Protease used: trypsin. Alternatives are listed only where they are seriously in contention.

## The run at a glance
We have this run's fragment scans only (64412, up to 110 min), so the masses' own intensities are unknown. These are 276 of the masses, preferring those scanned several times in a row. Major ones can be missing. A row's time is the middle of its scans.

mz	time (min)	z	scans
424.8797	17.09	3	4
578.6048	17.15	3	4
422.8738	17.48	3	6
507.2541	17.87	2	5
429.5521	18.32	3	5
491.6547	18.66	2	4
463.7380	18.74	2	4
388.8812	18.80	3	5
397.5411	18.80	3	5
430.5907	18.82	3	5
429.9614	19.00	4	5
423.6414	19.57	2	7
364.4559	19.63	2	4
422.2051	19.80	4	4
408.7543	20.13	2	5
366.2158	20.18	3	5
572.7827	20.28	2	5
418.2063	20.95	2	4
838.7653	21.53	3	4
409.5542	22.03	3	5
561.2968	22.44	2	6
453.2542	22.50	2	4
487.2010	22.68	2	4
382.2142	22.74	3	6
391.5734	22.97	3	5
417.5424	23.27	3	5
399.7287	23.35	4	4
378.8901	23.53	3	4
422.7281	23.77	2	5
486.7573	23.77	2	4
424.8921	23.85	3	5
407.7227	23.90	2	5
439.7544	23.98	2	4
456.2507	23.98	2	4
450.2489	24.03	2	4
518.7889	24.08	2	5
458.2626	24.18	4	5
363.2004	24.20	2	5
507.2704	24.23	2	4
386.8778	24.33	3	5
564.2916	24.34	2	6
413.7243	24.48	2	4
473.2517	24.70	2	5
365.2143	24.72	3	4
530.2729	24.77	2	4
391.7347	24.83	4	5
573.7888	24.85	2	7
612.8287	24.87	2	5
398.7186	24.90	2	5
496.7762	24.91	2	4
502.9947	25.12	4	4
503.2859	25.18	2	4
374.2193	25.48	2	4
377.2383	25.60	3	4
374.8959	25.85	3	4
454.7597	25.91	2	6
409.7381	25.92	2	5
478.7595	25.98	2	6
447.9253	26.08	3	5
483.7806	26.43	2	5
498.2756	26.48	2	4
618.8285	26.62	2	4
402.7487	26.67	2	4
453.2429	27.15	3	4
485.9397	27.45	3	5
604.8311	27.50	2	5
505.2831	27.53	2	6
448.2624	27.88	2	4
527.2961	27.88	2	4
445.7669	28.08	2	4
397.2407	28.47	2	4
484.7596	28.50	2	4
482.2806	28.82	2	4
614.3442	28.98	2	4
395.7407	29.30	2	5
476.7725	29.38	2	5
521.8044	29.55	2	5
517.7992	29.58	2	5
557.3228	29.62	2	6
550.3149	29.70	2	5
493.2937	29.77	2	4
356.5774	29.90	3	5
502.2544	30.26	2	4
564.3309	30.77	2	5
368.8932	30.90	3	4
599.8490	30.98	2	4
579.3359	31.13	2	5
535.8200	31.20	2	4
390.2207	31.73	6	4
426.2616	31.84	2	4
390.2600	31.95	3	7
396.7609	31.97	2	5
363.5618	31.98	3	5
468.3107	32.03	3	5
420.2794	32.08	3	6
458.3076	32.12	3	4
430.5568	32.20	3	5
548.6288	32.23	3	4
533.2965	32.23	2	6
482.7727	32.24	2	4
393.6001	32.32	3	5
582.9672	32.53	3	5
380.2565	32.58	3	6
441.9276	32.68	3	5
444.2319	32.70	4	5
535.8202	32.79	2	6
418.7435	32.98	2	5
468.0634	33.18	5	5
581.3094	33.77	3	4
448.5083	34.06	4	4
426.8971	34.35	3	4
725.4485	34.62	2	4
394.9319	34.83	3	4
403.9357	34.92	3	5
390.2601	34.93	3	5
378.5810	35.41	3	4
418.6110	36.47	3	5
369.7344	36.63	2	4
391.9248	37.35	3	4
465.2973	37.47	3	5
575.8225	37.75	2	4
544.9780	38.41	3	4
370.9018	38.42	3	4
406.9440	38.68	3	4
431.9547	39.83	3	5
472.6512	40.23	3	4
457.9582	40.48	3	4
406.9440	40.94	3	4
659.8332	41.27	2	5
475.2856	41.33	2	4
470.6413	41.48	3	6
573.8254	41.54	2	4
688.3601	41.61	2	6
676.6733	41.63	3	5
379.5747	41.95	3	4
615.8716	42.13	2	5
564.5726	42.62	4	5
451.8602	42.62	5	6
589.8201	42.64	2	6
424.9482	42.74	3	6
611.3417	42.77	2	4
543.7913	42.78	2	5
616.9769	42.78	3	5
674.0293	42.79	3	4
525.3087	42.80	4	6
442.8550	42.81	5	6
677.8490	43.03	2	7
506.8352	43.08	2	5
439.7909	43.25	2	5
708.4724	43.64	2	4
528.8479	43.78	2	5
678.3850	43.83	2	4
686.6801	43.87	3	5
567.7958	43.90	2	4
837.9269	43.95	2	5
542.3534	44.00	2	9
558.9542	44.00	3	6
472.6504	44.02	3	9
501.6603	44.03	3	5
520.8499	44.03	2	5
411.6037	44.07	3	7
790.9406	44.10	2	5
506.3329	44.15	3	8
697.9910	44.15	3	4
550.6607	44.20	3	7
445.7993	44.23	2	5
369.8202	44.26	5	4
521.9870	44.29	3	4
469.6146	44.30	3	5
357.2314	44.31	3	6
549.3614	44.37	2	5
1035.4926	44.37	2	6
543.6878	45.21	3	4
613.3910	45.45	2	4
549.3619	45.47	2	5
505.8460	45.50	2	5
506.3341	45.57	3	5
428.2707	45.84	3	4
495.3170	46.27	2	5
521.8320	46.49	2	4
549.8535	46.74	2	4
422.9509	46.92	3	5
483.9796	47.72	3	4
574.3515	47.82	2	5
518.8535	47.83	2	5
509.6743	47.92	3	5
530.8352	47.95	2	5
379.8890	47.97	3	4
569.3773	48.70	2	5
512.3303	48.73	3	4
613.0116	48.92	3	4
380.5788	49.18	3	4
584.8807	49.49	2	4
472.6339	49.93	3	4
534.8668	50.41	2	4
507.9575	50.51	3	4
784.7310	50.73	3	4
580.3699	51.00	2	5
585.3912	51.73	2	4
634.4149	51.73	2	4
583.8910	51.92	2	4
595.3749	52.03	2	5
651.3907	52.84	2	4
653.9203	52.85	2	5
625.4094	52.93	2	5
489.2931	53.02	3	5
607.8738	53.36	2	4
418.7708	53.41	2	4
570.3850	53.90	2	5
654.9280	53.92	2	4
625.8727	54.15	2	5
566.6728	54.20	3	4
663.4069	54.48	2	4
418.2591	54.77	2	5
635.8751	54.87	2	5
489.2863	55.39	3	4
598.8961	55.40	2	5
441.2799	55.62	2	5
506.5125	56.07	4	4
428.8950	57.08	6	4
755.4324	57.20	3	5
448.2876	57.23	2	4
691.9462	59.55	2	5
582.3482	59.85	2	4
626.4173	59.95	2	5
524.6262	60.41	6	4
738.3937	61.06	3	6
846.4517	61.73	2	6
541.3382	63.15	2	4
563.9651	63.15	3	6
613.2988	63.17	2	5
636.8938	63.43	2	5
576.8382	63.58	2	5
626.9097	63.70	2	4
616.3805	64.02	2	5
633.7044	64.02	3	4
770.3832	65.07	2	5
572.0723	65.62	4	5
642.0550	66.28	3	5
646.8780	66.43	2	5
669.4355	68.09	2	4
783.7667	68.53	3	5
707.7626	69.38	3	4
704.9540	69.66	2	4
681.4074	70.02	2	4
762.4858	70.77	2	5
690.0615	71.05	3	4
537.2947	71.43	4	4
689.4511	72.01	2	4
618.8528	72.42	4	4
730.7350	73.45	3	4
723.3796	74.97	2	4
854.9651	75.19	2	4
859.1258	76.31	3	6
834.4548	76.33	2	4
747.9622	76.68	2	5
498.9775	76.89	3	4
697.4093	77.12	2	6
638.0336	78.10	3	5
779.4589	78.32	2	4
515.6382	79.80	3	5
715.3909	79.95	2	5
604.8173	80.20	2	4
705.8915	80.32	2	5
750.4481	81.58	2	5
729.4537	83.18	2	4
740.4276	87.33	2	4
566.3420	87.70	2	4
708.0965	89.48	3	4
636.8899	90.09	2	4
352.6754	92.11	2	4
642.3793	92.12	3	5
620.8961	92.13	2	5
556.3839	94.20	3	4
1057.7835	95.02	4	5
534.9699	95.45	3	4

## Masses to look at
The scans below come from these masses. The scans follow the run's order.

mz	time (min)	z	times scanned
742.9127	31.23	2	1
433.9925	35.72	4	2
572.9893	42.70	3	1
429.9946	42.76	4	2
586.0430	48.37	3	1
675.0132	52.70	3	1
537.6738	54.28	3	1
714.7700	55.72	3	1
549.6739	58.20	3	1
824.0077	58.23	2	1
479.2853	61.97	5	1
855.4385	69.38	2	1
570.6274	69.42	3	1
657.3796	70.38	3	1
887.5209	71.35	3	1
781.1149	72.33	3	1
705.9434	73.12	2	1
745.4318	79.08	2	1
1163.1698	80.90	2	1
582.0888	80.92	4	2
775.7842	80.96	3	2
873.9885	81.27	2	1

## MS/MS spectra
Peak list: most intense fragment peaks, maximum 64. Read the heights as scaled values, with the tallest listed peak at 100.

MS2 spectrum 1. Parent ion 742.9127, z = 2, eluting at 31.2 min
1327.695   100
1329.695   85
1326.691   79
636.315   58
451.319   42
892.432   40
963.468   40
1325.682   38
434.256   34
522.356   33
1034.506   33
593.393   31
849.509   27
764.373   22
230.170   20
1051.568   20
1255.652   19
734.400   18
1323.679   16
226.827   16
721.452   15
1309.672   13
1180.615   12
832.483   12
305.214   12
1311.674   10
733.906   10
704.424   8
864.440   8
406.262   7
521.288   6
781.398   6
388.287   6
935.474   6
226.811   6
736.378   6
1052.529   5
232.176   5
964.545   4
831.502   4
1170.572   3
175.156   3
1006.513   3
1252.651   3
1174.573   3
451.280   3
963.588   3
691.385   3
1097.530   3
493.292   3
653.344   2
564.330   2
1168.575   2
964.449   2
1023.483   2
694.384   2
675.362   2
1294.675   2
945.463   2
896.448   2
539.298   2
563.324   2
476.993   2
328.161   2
Peptide: (+304.21)-ESDQQAAK(+304.21) - 0.99
Interpreted peaks:
ion	m/z
b3+	636.32
y1+	451.32
b5+	892.43
b6+	963.47
b1+	434.26
y2+	522.36
b7+	1034.51
y3+	593.39
y5+	849.51
b4+	764.37
y7+	1051.57
precursor-NH3++	734.40
y4+	721.45
y5-NH3+	832.48
intact tag	305.21
precursor-H2O++	733.91
y4-NH3+	704.42
a5+	864.44
a1+	406.26
b2+	521.29
a6+	935.47
a4+	736.38
y6+	964.55
a7+	1006.51
a2+	493.29
b6-H2O+	945.46
internal-QQA	328.16

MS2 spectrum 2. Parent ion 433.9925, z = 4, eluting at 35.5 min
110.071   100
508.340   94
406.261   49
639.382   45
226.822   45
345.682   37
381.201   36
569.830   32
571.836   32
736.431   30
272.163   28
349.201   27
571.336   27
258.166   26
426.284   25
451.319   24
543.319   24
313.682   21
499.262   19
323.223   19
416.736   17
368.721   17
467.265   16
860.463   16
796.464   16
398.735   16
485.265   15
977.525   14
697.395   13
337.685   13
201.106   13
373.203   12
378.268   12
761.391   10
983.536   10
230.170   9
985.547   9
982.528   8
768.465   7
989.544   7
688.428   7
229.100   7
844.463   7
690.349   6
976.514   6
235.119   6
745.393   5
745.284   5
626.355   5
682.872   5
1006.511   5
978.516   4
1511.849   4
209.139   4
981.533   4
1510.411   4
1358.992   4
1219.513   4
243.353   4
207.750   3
Peptide: (+304.21)-THM(+15.99)AVHPMGK(+304.21) - 0.70; else (+304.21)-THMSVHPMGK(+304.21) - 0.25
The fragments do not clearly separate these candidates.
Interpreted peaks, taking the likeliest candidate:
ion	m/z
immonium H	110.07
y2+	508.34
b1+	406.26
y3+	639.38
b3++	345.68
b4++	381.20
y4+	736.43
b2++	272.16
y1+	451.32
b2+	543.32
b6++	499.26
y4++	368.72
b5+	860.46
b5-CH4SO+	796.46
b4-CH4SO+	697.40
internal-PM-CO	201.11
a1+	378.27
b4+	761.39
internal-PM	229.10
b3+	690.35
internal-HP	235.12
b3-CH4SO+	626.36

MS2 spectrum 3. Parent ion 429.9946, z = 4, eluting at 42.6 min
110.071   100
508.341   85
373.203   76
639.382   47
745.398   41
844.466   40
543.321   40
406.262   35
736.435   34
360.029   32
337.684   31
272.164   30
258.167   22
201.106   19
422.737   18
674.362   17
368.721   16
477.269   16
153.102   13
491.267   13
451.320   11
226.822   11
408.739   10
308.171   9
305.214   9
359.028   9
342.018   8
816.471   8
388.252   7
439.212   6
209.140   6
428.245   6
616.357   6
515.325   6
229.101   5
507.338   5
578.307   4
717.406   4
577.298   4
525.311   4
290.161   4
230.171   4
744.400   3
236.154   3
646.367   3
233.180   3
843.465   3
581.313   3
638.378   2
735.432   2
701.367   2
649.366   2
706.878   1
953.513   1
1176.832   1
Peptide: (+304.21)-THMAVHPMGK(+304.21) - 0.99
Interpreted peaks:
ion	m/z
immonium H	110.07
y2+	508.34
b4++	373.20
y3+	639.38
b4+	745.40
b5+	844.47
b2+	543.32
b1+	406.26
y4+	736.44
b3++	337.68
b2++	272.16
internal-PM-CO	201.11
b5++	422.74
b3+	674.36
y4++	368.72
b6++	491.27
y1+	451.32
internal-AVH	308.17
intact tag	305.21
a5+	816.47
internal-HMAV	439.21
a2+	515.33
internal-PM	229.10
a4+	717.41
b2-H2O+	525.31
a3+	646.37

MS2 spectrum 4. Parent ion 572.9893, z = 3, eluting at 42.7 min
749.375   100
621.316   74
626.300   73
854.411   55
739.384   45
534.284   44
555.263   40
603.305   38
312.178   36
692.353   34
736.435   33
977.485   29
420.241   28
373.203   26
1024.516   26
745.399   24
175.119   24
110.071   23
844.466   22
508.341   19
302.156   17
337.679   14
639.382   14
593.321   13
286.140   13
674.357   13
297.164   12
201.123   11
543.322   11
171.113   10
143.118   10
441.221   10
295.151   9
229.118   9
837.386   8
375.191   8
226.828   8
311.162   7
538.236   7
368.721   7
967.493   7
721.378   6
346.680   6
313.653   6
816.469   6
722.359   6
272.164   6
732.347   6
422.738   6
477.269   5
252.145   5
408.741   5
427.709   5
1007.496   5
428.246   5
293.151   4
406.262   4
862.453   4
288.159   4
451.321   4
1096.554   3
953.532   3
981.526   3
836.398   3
Same neutral mass as scan 3, in a different charge state and at about the same time. Shared peaks include that scan's b4++, b5+, b5++, y1+, y2+, y3+, y4+ and y4++.
Peptide: (+304.21)-THMAVHPMGK(+304.21) - 0.99
Interpreted peaks:
ion	m/z
y4+	736.44
b4++	373.20
b4+	745.40
immonium H	110.07
b5+	844.47
y2+	508.34
y3+	639.38
b3+	674.36
b2+	543.32
y4++	368.72
a5+	816.47
b2++	272.16
b5++	422.74
b1+	406.26
y1+	451.32
a6+	953.53
b6+	981.53

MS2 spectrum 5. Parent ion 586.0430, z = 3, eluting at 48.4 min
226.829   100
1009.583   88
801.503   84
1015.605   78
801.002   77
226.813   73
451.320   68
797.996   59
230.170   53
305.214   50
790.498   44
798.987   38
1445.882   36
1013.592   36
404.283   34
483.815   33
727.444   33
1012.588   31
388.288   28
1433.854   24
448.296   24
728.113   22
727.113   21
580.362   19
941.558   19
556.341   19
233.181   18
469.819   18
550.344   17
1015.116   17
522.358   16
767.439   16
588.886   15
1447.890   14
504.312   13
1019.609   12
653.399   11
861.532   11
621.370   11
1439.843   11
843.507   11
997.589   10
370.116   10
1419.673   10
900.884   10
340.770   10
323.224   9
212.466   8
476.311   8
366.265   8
Peptide: (+304.21)-K(+304.21)ASAPLQ(+0.98)K(+304.21) - 0.98
Interpreted peaks:
ion	m/z
y1+	451.32
intact tag	305.21
y4+	790.50
b4++	483.82
b3++	448.30
y2+	580.36
b6++	588.89
y7+	1019.61
b7++	653.40
y5+	861.53

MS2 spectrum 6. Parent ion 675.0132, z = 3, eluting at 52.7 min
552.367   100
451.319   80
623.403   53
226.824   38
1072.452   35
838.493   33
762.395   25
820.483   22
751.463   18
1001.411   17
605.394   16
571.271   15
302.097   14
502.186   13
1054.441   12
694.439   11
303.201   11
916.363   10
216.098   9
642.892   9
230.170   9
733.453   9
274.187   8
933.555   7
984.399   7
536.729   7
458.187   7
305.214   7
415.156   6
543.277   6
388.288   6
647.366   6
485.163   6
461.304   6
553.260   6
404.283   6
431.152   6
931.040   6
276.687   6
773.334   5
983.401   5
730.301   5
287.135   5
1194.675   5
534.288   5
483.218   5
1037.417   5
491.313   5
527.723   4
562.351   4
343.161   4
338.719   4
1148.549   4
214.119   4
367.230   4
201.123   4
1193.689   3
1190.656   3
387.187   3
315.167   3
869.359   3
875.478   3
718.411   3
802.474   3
Peptide: GVGEDISDGGNAISGAATK(+304.21) - 0.99
Interpreted peaks:
ion	m/z
y2+	552.37
y1+	451.32
y3+	623.40
b12+	1072.45
y6+	838.49
y6-H2O+	820.48
y5+	751.46
b11+	1001.41
y3-H2O+	605.39
b6+	571.27
internal-GED	302.10
b12-H2O+	1054.44
y4+	694.44
y3-H2O++	303.20
internal-SGA	216.10
y5-H2O+	733.45
b5+	458.19
intact tag	305.21
a6+	543.28
b6-H2O+	553.26
y2++	276.69
b8+	773.33
b11-H2O+	983.40
internal-SGAA	287.14
b4+	343.16
y4-H2O++	338.72
b3+	214.12
y5-H2O++	367.23
internal-IS	201.12
y10+	1193.69
a4+	315.17
b10-H2O+	869.36

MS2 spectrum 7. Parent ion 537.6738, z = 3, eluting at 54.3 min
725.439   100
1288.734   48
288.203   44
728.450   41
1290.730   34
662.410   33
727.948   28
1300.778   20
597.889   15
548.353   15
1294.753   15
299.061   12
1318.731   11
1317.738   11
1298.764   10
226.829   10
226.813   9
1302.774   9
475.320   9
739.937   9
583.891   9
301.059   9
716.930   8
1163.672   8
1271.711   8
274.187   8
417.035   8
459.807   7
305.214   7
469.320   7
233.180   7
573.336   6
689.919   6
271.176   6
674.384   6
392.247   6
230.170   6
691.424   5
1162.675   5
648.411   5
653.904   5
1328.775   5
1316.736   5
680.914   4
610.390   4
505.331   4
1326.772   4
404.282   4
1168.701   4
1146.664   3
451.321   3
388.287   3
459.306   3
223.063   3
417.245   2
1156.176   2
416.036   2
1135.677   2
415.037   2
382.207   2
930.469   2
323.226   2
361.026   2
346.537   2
Peptide: (+304.21)-SLK(+304.21)TGVELR - 0.99
Interpreted peaks:
ion	m/z
y2+	288.20
b7++	662.41
b6++	597.89
b5++	548.35
intact tag	305.21
b3++	469.32
y5+	573.34
y2-NH3+	271.18
y6+	674.38
b1+	392.25
y8++	610.39
b2+	505.33
y3+	417.25

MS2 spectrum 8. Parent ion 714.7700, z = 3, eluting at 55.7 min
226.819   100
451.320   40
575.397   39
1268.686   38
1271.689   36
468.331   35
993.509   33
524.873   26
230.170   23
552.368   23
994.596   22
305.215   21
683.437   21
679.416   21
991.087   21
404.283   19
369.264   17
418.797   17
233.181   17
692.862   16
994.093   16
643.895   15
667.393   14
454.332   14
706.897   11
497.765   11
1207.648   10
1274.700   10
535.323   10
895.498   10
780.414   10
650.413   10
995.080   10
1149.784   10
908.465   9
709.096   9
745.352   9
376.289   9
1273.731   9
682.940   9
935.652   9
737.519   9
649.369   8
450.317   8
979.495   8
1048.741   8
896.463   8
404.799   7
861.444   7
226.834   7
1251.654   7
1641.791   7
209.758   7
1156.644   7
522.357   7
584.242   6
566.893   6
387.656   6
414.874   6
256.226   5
Peptide: (+304.21)-K(+304.21)VVLTPNDDTK(+304.21) - 0.99
Interpreted peaks:
ion	m/z
y1+	451.32
b5++	575.40
b3++	468.33
y6+	993.51
b4++	524.87
y2+	552.37
intact tag	305.22
b1++	369.26
b2++	418.80
y3+	667.39
y8+	1207.65
b5+	1149.78
precursor-NH3+++	709.10
b3+	935.65
b1+	737.52
b4+	1048.74
y5+	896.46

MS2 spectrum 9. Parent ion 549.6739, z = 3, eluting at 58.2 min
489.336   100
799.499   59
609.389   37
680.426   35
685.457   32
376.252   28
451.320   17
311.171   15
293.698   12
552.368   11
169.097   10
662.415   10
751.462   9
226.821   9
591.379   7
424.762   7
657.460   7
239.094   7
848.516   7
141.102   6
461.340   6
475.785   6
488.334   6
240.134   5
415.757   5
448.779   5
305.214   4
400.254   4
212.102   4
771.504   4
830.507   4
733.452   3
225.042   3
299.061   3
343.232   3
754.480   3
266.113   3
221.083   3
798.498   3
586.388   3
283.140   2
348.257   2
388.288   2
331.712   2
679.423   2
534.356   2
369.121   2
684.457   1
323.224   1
Peptide: (+304.21)-AIPVNPAAGTK(+304.21) - 0.99
Interpreted peaks:
ion	m/z
b2+	489.34
b5+	799.50
y3+	609.39
y4+	680.43
b4+	685.46
b1+	376.25
y1+	451.32
internal-PVN	311.17
y2+	552.37
internal-PA	169.10
y4-H2O+	662.42
y5+	751.46
y3-H2O+	591.38
y6++	424.76
a4+	657.46
y6+	848.52
internal-PA-CO	141.10
a2+	461.34
internal-PAA	240.13
y6-H2O++	415.76
intact tag	305.21
internal-NP	212.10
a5+	771.50
y6-H2O+	830.51
y5-H2O+	733.45
b3+	586.39
internal-NPA	283.14
a1+	348.26
y4-H2O++	331.71
y2-H2O+	534.36

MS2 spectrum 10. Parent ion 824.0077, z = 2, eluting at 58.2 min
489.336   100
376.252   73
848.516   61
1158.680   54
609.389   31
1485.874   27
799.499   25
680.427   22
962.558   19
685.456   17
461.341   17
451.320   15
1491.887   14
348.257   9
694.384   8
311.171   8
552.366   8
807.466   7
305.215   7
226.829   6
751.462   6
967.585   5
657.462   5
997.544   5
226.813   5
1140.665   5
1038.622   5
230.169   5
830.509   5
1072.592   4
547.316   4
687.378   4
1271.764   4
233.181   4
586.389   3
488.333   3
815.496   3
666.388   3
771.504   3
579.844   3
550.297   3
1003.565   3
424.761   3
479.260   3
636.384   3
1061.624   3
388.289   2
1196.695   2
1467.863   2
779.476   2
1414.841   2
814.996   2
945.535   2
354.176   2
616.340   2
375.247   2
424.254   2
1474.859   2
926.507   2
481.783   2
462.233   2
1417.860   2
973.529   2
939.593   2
Same neutral mass as scan 9, in a different charge state and at about the same time. The peaks in common include that scan's b5+, y1+, y2+, y3+, y4+, y5+, y6+ and y6++.
Peptide: (+304.21)-AIPVNPAAGTK(+304.21) - 0.99
Interpreted peaks:
ion	m/z
b2+	489.34
b1+	376.25
y6+	848.52
y9+	1158.68
y3+	609.39
b5+	799.50
y4+	680.43
y7+	962.56
b4+	685.46
a2+	461.34
y1+	451.32
a1+	348.26
internal-PVN	311.17
y2+	552.37
intact tag	305.22
y5+	751.46
b7+	967.59
a4+	657.46
y9-H2O+	1140.67
b8+	1038.62
y6-H2O+	830.51
y10+	1271.76
b3+	586.39
precursor-NH3++	815.50
a5+	771.50
y9++	579.84
internal-PVNPAA	550.30
y6++	424.76
internal-PVNPA	479.26
y10++	636.38
y8+	1061.62
b10+	1196.70
precursor-H2O++	815.00
y7-NH3+	945.54
internal-NPAA	354.18
internal-IPVN	424.25
y7++	481.78
a7+	939.59

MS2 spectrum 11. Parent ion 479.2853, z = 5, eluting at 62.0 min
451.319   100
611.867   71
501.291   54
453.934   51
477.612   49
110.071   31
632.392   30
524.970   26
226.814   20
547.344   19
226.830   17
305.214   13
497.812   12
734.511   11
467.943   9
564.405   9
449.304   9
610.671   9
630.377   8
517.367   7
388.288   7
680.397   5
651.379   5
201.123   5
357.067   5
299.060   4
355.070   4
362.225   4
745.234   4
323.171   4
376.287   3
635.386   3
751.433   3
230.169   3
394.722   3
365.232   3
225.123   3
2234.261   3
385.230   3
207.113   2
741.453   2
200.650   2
Peptide: unknown

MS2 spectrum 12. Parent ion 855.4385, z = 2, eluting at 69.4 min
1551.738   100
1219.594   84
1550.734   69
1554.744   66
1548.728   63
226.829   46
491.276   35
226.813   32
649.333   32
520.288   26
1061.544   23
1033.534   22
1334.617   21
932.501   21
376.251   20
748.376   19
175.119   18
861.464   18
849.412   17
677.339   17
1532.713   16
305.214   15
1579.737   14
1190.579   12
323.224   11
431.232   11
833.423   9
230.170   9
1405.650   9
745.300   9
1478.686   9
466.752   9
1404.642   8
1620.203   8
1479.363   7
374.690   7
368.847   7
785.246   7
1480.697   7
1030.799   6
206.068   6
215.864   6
Peptide: (+304.21)-ADGEALAEEMTLR - 0.99
Interpreted peaks:
ion	m/z
y11+	1219.59
b2+	491.28
y5+	649.33
y4+	520.29
b8+	1061.54
y9+	1033.53
y12+	1334.62
b7+	932.50
b1+	376.25
b5+	748.38
y1+	175.12
b6+	861.46
y7+	849.41
b4+	677.34
intact tag	305.21
b9+	1190.58
b11-H2O+ isotope	1405.65
b11-H2O+	1404.64

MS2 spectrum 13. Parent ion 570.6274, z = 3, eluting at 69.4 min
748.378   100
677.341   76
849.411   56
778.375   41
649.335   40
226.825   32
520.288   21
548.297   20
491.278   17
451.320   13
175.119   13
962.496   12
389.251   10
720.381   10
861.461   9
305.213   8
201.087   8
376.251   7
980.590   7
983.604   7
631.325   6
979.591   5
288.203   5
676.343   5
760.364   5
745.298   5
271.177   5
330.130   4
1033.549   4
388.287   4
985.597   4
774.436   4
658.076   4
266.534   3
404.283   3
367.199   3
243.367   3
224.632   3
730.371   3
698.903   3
Same neutral mass as scan 12, at another charge and at about the same time. Shared peaks include scan 12's b2+, b4+, b5+, b6+, y1+, y4+, y5+ and y7+.
Peptide: (+304.21)-ADGEALAEEMTLR - 0.99
Interpreted peaks:
ion	m/z
b5+	748.38
b4+	677.34
y7+	849.41
y6+	778.38
y5+	649.34
y4+	520.29
b3+	548.30
b2+	491.28
y1+	175.12
y8+	962.50
y3+	389.25
a5+	720.38
b6+	861.46
intact tag	305.21
internal-EA	201.09
b1+	376.25
y5-H2O+	631.33
y2+	288.20
y6-H2O+	760.36
y2-NH3+	271.18
internal-AEE	330.13
b5-H2O+	730.37

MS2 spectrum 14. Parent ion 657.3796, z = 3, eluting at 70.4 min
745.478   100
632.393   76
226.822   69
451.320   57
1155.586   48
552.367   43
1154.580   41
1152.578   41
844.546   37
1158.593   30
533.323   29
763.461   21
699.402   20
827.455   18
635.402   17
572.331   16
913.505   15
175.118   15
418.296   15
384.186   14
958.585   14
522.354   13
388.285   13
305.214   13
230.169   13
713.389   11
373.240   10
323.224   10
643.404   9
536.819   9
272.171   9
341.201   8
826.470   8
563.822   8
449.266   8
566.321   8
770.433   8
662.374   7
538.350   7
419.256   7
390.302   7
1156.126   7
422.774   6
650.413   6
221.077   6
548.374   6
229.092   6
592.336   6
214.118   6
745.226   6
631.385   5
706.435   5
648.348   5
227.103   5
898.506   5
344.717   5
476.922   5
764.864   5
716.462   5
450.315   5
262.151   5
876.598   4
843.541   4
Peptide: (+304.21)-IDVLVNNAGAM(+15.99)TK(+304.21) - 0.99
Interpreted peaks:
ion	m/z
b4+	745.48
b3+	632.39
y1+	451.32
y2+	552.37
b5+	844.55
b2+	533.32
y5-CH4SO+	763.46
y3+	699.40
y5+	827.46
y3-CH4SO+	635.40
b1+	418.30
b6+	958.59
intact tag	305.21
y3-H2O++	341.20
y4+	770.43
a1+	390.30
internal-NN	229.09
internal-VN	214.12
y6+	898.51

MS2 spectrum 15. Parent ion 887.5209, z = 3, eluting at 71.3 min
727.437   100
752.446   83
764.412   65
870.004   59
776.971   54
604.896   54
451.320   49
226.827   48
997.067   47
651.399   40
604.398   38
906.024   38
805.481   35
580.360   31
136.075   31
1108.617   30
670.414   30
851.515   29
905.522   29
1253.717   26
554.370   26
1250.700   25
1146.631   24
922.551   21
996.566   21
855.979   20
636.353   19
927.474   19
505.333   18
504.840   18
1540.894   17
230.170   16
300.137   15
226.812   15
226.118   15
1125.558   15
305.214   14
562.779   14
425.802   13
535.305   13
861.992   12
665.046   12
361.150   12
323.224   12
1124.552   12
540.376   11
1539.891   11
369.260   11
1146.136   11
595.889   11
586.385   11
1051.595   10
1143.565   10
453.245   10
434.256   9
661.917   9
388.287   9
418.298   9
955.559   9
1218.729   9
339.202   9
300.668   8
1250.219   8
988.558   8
Peptide: (+304.21)-K(+304.21)IGTVTMNVGEAVTAEK(+304.21) - 0.99
Interpreted peaks:
ion	m/z
b8++	727.44
y4+	752.45
b11++	870.00
b9++	776.97
b6++	604.90
y1+	451.32
b14-NH3++	997.07
y3+	651.40
b12++ isotope	906.02
b10++	805.48
y2+	580.36
y8+	1108.62
b7++	670.41
y5+	851.52
b12++	905.52
b5++	554.37
y6+	922.55
b14-H2O++	996.57
b4++	504.84
intact tag	305.21
b2++	425.80
b1++	369.26
b6-H2O++	595.89
y7+	1051.60

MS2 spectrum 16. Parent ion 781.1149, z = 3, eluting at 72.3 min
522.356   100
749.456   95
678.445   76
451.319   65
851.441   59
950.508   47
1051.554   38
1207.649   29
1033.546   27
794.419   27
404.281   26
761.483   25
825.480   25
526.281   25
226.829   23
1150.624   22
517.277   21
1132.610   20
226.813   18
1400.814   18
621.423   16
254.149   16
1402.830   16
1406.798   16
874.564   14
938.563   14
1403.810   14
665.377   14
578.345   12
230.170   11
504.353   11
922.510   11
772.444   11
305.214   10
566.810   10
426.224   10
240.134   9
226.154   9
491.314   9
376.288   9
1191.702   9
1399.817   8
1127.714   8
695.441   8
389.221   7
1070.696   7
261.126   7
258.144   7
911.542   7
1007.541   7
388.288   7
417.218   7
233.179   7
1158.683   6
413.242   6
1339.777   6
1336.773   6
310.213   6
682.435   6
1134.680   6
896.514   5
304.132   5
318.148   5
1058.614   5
Peptide: (+304.21)-VSSSEGVTVGPVLM(+15.99)GVAK(+304.21) - 0.99
Interpreted peaks:
ion	m/z
y2+	522.36
y4+	678.45
y1+	451.32
b6+	851.44
b7+	950.51
b8+	1051.55
b10+	1207.65
b8-H2O+	1033.55
b5+	794.42
b1+	404.28
y5-CH4SO+	761.48
y5+	825.48
b9+	1150.62
b9-H2O+	1132.61
y3+	621.42
internal-VGP	254.15
y6-CH4SO+	874.56
y6+	938.56
b4+	665.38
b3+	578.35
a7+	922.51
intact tag	305.21
internal-GVT-H2O	240.13
b2+	491.31
a1+	376.29
y9+	1191.70
y9-CH4SO+	1127.71
internal-LM(+15.99)	261.13
internal-GVT	258.14
internal-VLM(+15.99)G	417.22
y5++	413.24
internal-PVL	310.21
y8+	1134.68
internal-M(+15.99)GV	304.13
internal-LM(+15.99)G	318.15

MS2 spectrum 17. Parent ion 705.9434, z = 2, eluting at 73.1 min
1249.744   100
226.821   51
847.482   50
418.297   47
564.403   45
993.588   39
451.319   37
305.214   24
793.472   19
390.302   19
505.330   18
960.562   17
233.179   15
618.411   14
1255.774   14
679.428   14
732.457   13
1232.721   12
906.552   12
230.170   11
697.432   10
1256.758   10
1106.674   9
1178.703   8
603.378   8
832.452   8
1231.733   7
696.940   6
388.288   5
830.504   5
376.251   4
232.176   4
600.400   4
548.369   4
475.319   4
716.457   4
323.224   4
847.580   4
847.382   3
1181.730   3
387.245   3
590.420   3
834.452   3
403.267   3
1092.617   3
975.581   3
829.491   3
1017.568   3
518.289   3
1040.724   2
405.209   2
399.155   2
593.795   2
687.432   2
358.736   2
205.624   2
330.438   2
Peptide: (+304.21)-ISLNDLK(+304.21) - 0.90; else (+304.21)-LSLNDLK(+304.21) - 0.05
Mass alone cannot separate the I and L versions.
Interpreted peaks, taking the likeliest candidate:
ion	m/z
b5+	847.48
b1+	418.30
y2+	564.40
y6+	993.59
y1+	451.32
intact tag	305.21
y4+	793.47
a1+	390.30
b2+	505.33
b6+	960.56
b3+	618.41
y3+	679.43
b4+	732.46
y5+	906.55
precursor-NH3++	697.43
precursor-H2O++	696.94
b3-H2O+	600.40
a3+	590.42
y6-H2O+	975.58

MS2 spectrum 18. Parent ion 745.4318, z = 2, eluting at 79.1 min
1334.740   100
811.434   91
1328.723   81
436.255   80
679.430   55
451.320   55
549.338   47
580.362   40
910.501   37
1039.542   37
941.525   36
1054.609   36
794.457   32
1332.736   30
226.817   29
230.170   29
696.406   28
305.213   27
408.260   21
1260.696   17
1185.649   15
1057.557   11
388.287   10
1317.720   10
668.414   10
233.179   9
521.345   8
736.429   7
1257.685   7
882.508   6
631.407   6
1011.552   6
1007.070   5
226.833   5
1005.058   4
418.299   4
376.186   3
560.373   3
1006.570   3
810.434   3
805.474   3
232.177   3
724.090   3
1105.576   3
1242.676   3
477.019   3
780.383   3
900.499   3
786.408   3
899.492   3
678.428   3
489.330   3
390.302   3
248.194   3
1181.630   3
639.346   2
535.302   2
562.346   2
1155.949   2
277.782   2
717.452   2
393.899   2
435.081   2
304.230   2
Peptide: (+304.21)-MLFDVEK(+304.21) - 0.99
Interpreted peaks:
ion	m/z
b4+	811.43
b1+	436.26
y3+	679.43
y1+	451.32
b2+	549.34
y2+	580.36
b5+	910.50
b6+	1039.54
y5+	941.53
y6+	1054.61
y4+	794.46
b3+	696.41
intact tag	305.21
a1+	408.26
a3+	668.41
a2+	521.35
precursor-H2O++	736.43
a5+	882.51
a6+	1011.55
internal-LFD	376.19
y2-H2O+	562.35

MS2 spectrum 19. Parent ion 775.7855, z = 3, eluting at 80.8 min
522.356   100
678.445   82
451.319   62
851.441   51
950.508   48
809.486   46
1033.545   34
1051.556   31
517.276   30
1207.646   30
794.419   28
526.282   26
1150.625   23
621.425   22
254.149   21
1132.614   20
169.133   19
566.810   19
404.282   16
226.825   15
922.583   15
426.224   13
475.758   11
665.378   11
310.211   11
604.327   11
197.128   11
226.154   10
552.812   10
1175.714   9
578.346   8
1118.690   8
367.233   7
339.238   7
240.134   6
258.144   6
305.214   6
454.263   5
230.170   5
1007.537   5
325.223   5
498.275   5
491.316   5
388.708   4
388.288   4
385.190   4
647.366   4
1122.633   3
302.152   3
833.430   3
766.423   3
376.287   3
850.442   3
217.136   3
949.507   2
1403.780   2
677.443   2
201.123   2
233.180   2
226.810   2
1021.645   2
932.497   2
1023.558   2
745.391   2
Compared with scan 16, this peptide measures about 15.99 Da lighter. Shared peaks include that scan's b7+, b8+, b9+, b10+, y1+, y2+, y3+ and y4+. Shifted by that mass: scan 16's y5+ to 809.49, y8+ to 1118.69, y9+ to 1175.71.
Peptide: (+304.21)-VSSSEGVTVGPVLMGVAK(+304.21) - 0.99
Interpreted peaks:
ion	m/z
y2+	522.36
y4+	678.45
y1+	451.32
b6+	851.44
b7+	950.51
y5+	809.49
b8-H2O+	1033.55
b8+	1051.56
b10+	1207.65
b5+	794.42
b9+	1150.63
y3+	621.43
internal-VGP	254.15
b9-H2O+	1132.61
internal-PV-CO	169.13
b1+	404.28
b4+	665.38
internal-PVL	310.21
internal-PV	197.13
y9+	1175.71
b3+	578.35
y8+	1118.69
internal-GPVL	367.23
internal-GVT-H2O	240.13
internal-GVT	258.14
intact tag	305.21
internal-PVLMG	498.28
b2+	491.32
b4-H2O+	647.37
a9+	1122.63
internal-LMG	302.15
b6-H2O+	833.43
a5+	766.42
a1+	376.29
internal-VT	201.12
y7+	1021.65
b7-H2O+	932.50
a8+	1023.56

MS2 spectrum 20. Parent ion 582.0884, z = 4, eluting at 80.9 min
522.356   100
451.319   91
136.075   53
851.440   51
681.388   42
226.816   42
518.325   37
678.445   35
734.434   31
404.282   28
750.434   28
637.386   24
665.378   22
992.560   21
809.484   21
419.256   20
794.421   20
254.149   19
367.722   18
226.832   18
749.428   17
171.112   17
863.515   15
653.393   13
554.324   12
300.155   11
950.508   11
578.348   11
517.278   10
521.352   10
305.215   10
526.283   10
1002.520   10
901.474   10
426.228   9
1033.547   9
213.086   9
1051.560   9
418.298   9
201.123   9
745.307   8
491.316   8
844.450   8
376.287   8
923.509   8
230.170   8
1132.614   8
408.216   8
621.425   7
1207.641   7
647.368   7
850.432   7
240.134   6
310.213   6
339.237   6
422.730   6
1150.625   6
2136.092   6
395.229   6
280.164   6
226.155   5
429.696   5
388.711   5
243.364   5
Same neutral mass as scan 19, in a different charge state and at about the same time. Recurring here: scan 19's b8+, b9+, b10+, y1+, y2+, y3+, y4+ and y5+.
Peptide: (+304.21)-VSSSEGVTVGPVLMGVAK(+304.21) - 0.99
Interpreted peaks:
ion	m/z
y2+	522.36
y1+	451.32
b6+	851.44
y4+	678.45
b1+	404.28
a4+	637.39
b4+	665.38
y5+	809.48
b5+	794.42
internal-VGP	254.15
internal-VA	171.11
b7+	950.51
b3+	578.35
intact tag	305.22
b8-H2O+	1033.55
b8+	1051.56
internal-VT	201.12
b2+	491.32
a1+	376.29
b9-H2O+	1132.61
y3+	621.43
b10+	1207.64
b4-H2O+	647.37
internal-PVL	310.21
b9+	1150.63

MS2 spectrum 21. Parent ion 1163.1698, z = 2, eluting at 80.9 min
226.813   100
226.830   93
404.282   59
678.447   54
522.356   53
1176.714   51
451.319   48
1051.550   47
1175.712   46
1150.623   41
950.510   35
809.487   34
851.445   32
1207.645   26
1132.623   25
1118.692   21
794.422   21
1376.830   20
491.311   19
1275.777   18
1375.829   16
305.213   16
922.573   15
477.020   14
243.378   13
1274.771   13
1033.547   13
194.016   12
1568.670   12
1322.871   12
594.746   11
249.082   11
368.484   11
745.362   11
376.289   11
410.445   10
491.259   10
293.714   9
The same neutral mass as scan 20, at another charge and at about the same time. Shared peaks include that scan's b7+, b8+, b9+, b10+, y1+, y2+, y4+ and y5+.
Peptide: (+304.21)-VSSSEGVTVGPVLMGVAK(+304.21) - 0.99
Interpreted peaks:
ion	m/z
b1+	404.28
y4+	678.45
y2+	522.36
y9+ isotope	1176.71
y1+	451.32
b8+	1051.55
y9+	1175.71
b9+	1150.62
b7+	950.51
y5+	809.49
b6+	851.45
b10+	1207.65
b9-H2O+	1132.62
y8+	1118.69
b5+	794.42
y11+ isotope	1376.83
b2+	491.31
y10+ isotope	1275.78
y11+	1375.83
intact tag	305.21
y6+	922.57
y10+	1274.77
b8-H2O+	1033.55
a1+	376.29

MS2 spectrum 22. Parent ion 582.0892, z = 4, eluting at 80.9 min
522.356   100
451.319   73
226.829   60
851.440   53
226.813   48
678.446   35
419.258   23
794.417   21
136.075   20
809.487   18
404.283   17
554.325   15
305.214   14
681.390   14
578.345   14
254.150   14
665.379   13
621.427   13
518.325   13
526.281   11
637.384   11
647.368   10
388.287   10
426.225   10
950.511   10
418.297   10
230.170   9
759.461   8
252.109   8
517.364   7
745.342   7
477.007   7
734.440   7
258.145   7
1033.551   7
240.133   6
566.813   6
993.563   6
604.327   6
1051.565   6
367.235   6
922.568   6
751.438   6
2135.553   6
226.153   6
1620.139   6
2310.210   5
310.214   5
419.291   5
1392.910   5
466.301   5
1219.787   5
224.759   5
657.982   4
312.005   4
Same neutral mass as scan 21, at another charge and at about the same time. Shared peaks include that scan's b6+, b7+, b8+, y1+, y2+, y4+, y5+ and y6+.
Peptide: (+304.21)-VSSSEGVTVGPVLMGVAK(+304.21) - 0.99
Interpreted peaks:
ion	m/z
y2+	522.36
y1+	451.32
b6+	851.44
y4+	678.45
b5+	794.42
y5+	809.49
b1+	404.28
intact tag	305.21
b3+	578.35
internal-VGP	254.15
b4+	665.38
y3+	621.43
a4+	637.38
b4-H2O+	647.37
b7+	950.51
internal-GVT	258.15
b8-H2O+	1033.55
internal-GVT-H2O	240.13
b8+	1051.57
internal-GPVL	367.24
y6+	922.57
internal-PVL	310.21

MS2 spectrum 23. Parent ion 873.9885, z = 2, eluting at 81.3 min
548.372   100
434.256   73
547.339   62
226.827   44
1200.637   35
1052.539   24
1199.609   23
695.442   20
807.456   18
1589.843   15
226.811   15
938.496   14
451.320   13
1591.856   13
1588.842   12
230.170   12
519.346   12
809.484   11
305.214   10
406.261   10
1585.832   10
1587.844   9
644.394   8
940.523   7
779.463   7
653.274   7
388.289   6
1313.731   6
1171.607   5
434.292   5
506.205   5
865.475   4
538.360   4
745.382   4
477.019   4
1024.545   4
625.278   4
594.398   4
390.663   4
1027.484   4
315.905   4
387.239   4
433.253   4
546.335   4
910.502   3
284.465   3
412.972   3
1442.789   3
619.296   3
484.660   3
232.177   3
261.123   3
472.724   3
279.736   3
Peptide: (+304.21)-ELPYMNFPK(+304.21) - 0.99
Interpreted peaks:
ion	m/z
y2+	548.37
b1+	434.26
b2+	547.34
y7+	1200.64
b6+	1052.54
b7+	1199.61
y3+	695.44
b4+	807.46
b5+	938.50
y1+	451.32
a2+	519.35
y4+	809.48
intact tag	305.21
a1+	406.26
b3+	644.39
y5+	940.52
a4+	779.46
internal-PYMNF	653.27
y8+	1313.73
a7+	1171.61
y1-NH3+	434.29
internal-PYMN	506.21
precursor-NH3++	865.48
a6+	1024.55
a5+	910.50
internal-PY	261.12

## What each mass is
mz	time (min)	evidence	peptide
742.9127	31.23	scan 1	(+304.21)-ESDQQAAK(+304.21)
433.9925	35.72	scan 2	(+304.21)-THM(+15.99)AVHPMGK(+304.21) (uncertain)
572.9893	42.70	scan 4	(+304.21)-THMAVHPMGK(+304.21)
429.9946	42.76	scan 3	(+304.21)-THMAVHPMGK(+304.21)
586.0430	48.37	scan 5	(+304.21)-K(+304.21)ASAPLQ(+0.98)K(+304.21)
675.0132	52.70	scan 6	GVGEDISDGGNAISGAATK(+304.21)
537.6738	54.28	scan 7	(+304.21)-SLK(+304.21)TGVELR
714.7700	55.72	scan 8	(+304.21)-K(+304.21)VVLTPNDDTK(+304.21)
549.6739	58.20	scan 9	(+304.21)-AIPVNPAAGTK(+304.21)
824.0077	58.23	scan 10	(+304.21)-AIPVNPAAGTK(+304.21)
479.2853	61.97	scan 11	not assigned
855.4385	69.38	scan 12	(+304.21)-ADGEALAEEMTLR
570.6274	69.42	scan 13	(+304.21)-ADGEALAEEMTLR
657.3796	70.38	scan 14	(+304.21)-IDVLVNNAGAM(+15.99)TK(+304.21)
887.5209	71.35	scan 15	(+304.21)-K(+304.21)IGTVTMNVGEAVTAEK(+304.21)
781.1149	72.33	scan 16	(+304.21)-VSSSEGVTVGPVLM(+15.99)GVAK(+304.21)
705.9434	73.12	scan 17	(+304.21)-ISLNDLK(+304.21)
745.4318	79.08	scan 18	(+304.21)-MLFDVEK(+304.21)
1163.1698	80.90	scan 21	(+304.21)-VSSSEGVTVGPVLMGVAK(+304.21)
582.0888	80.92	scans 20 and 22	(+304.21)-VSSSEGVTVGPVLMGVAK(+304.21)
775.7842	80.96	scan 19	(+304.21)-VSSSEGVTVGPVLMGVAK(+304.21)
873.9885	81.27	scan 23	(+304.21)-ELPYMNFPK(+304.21)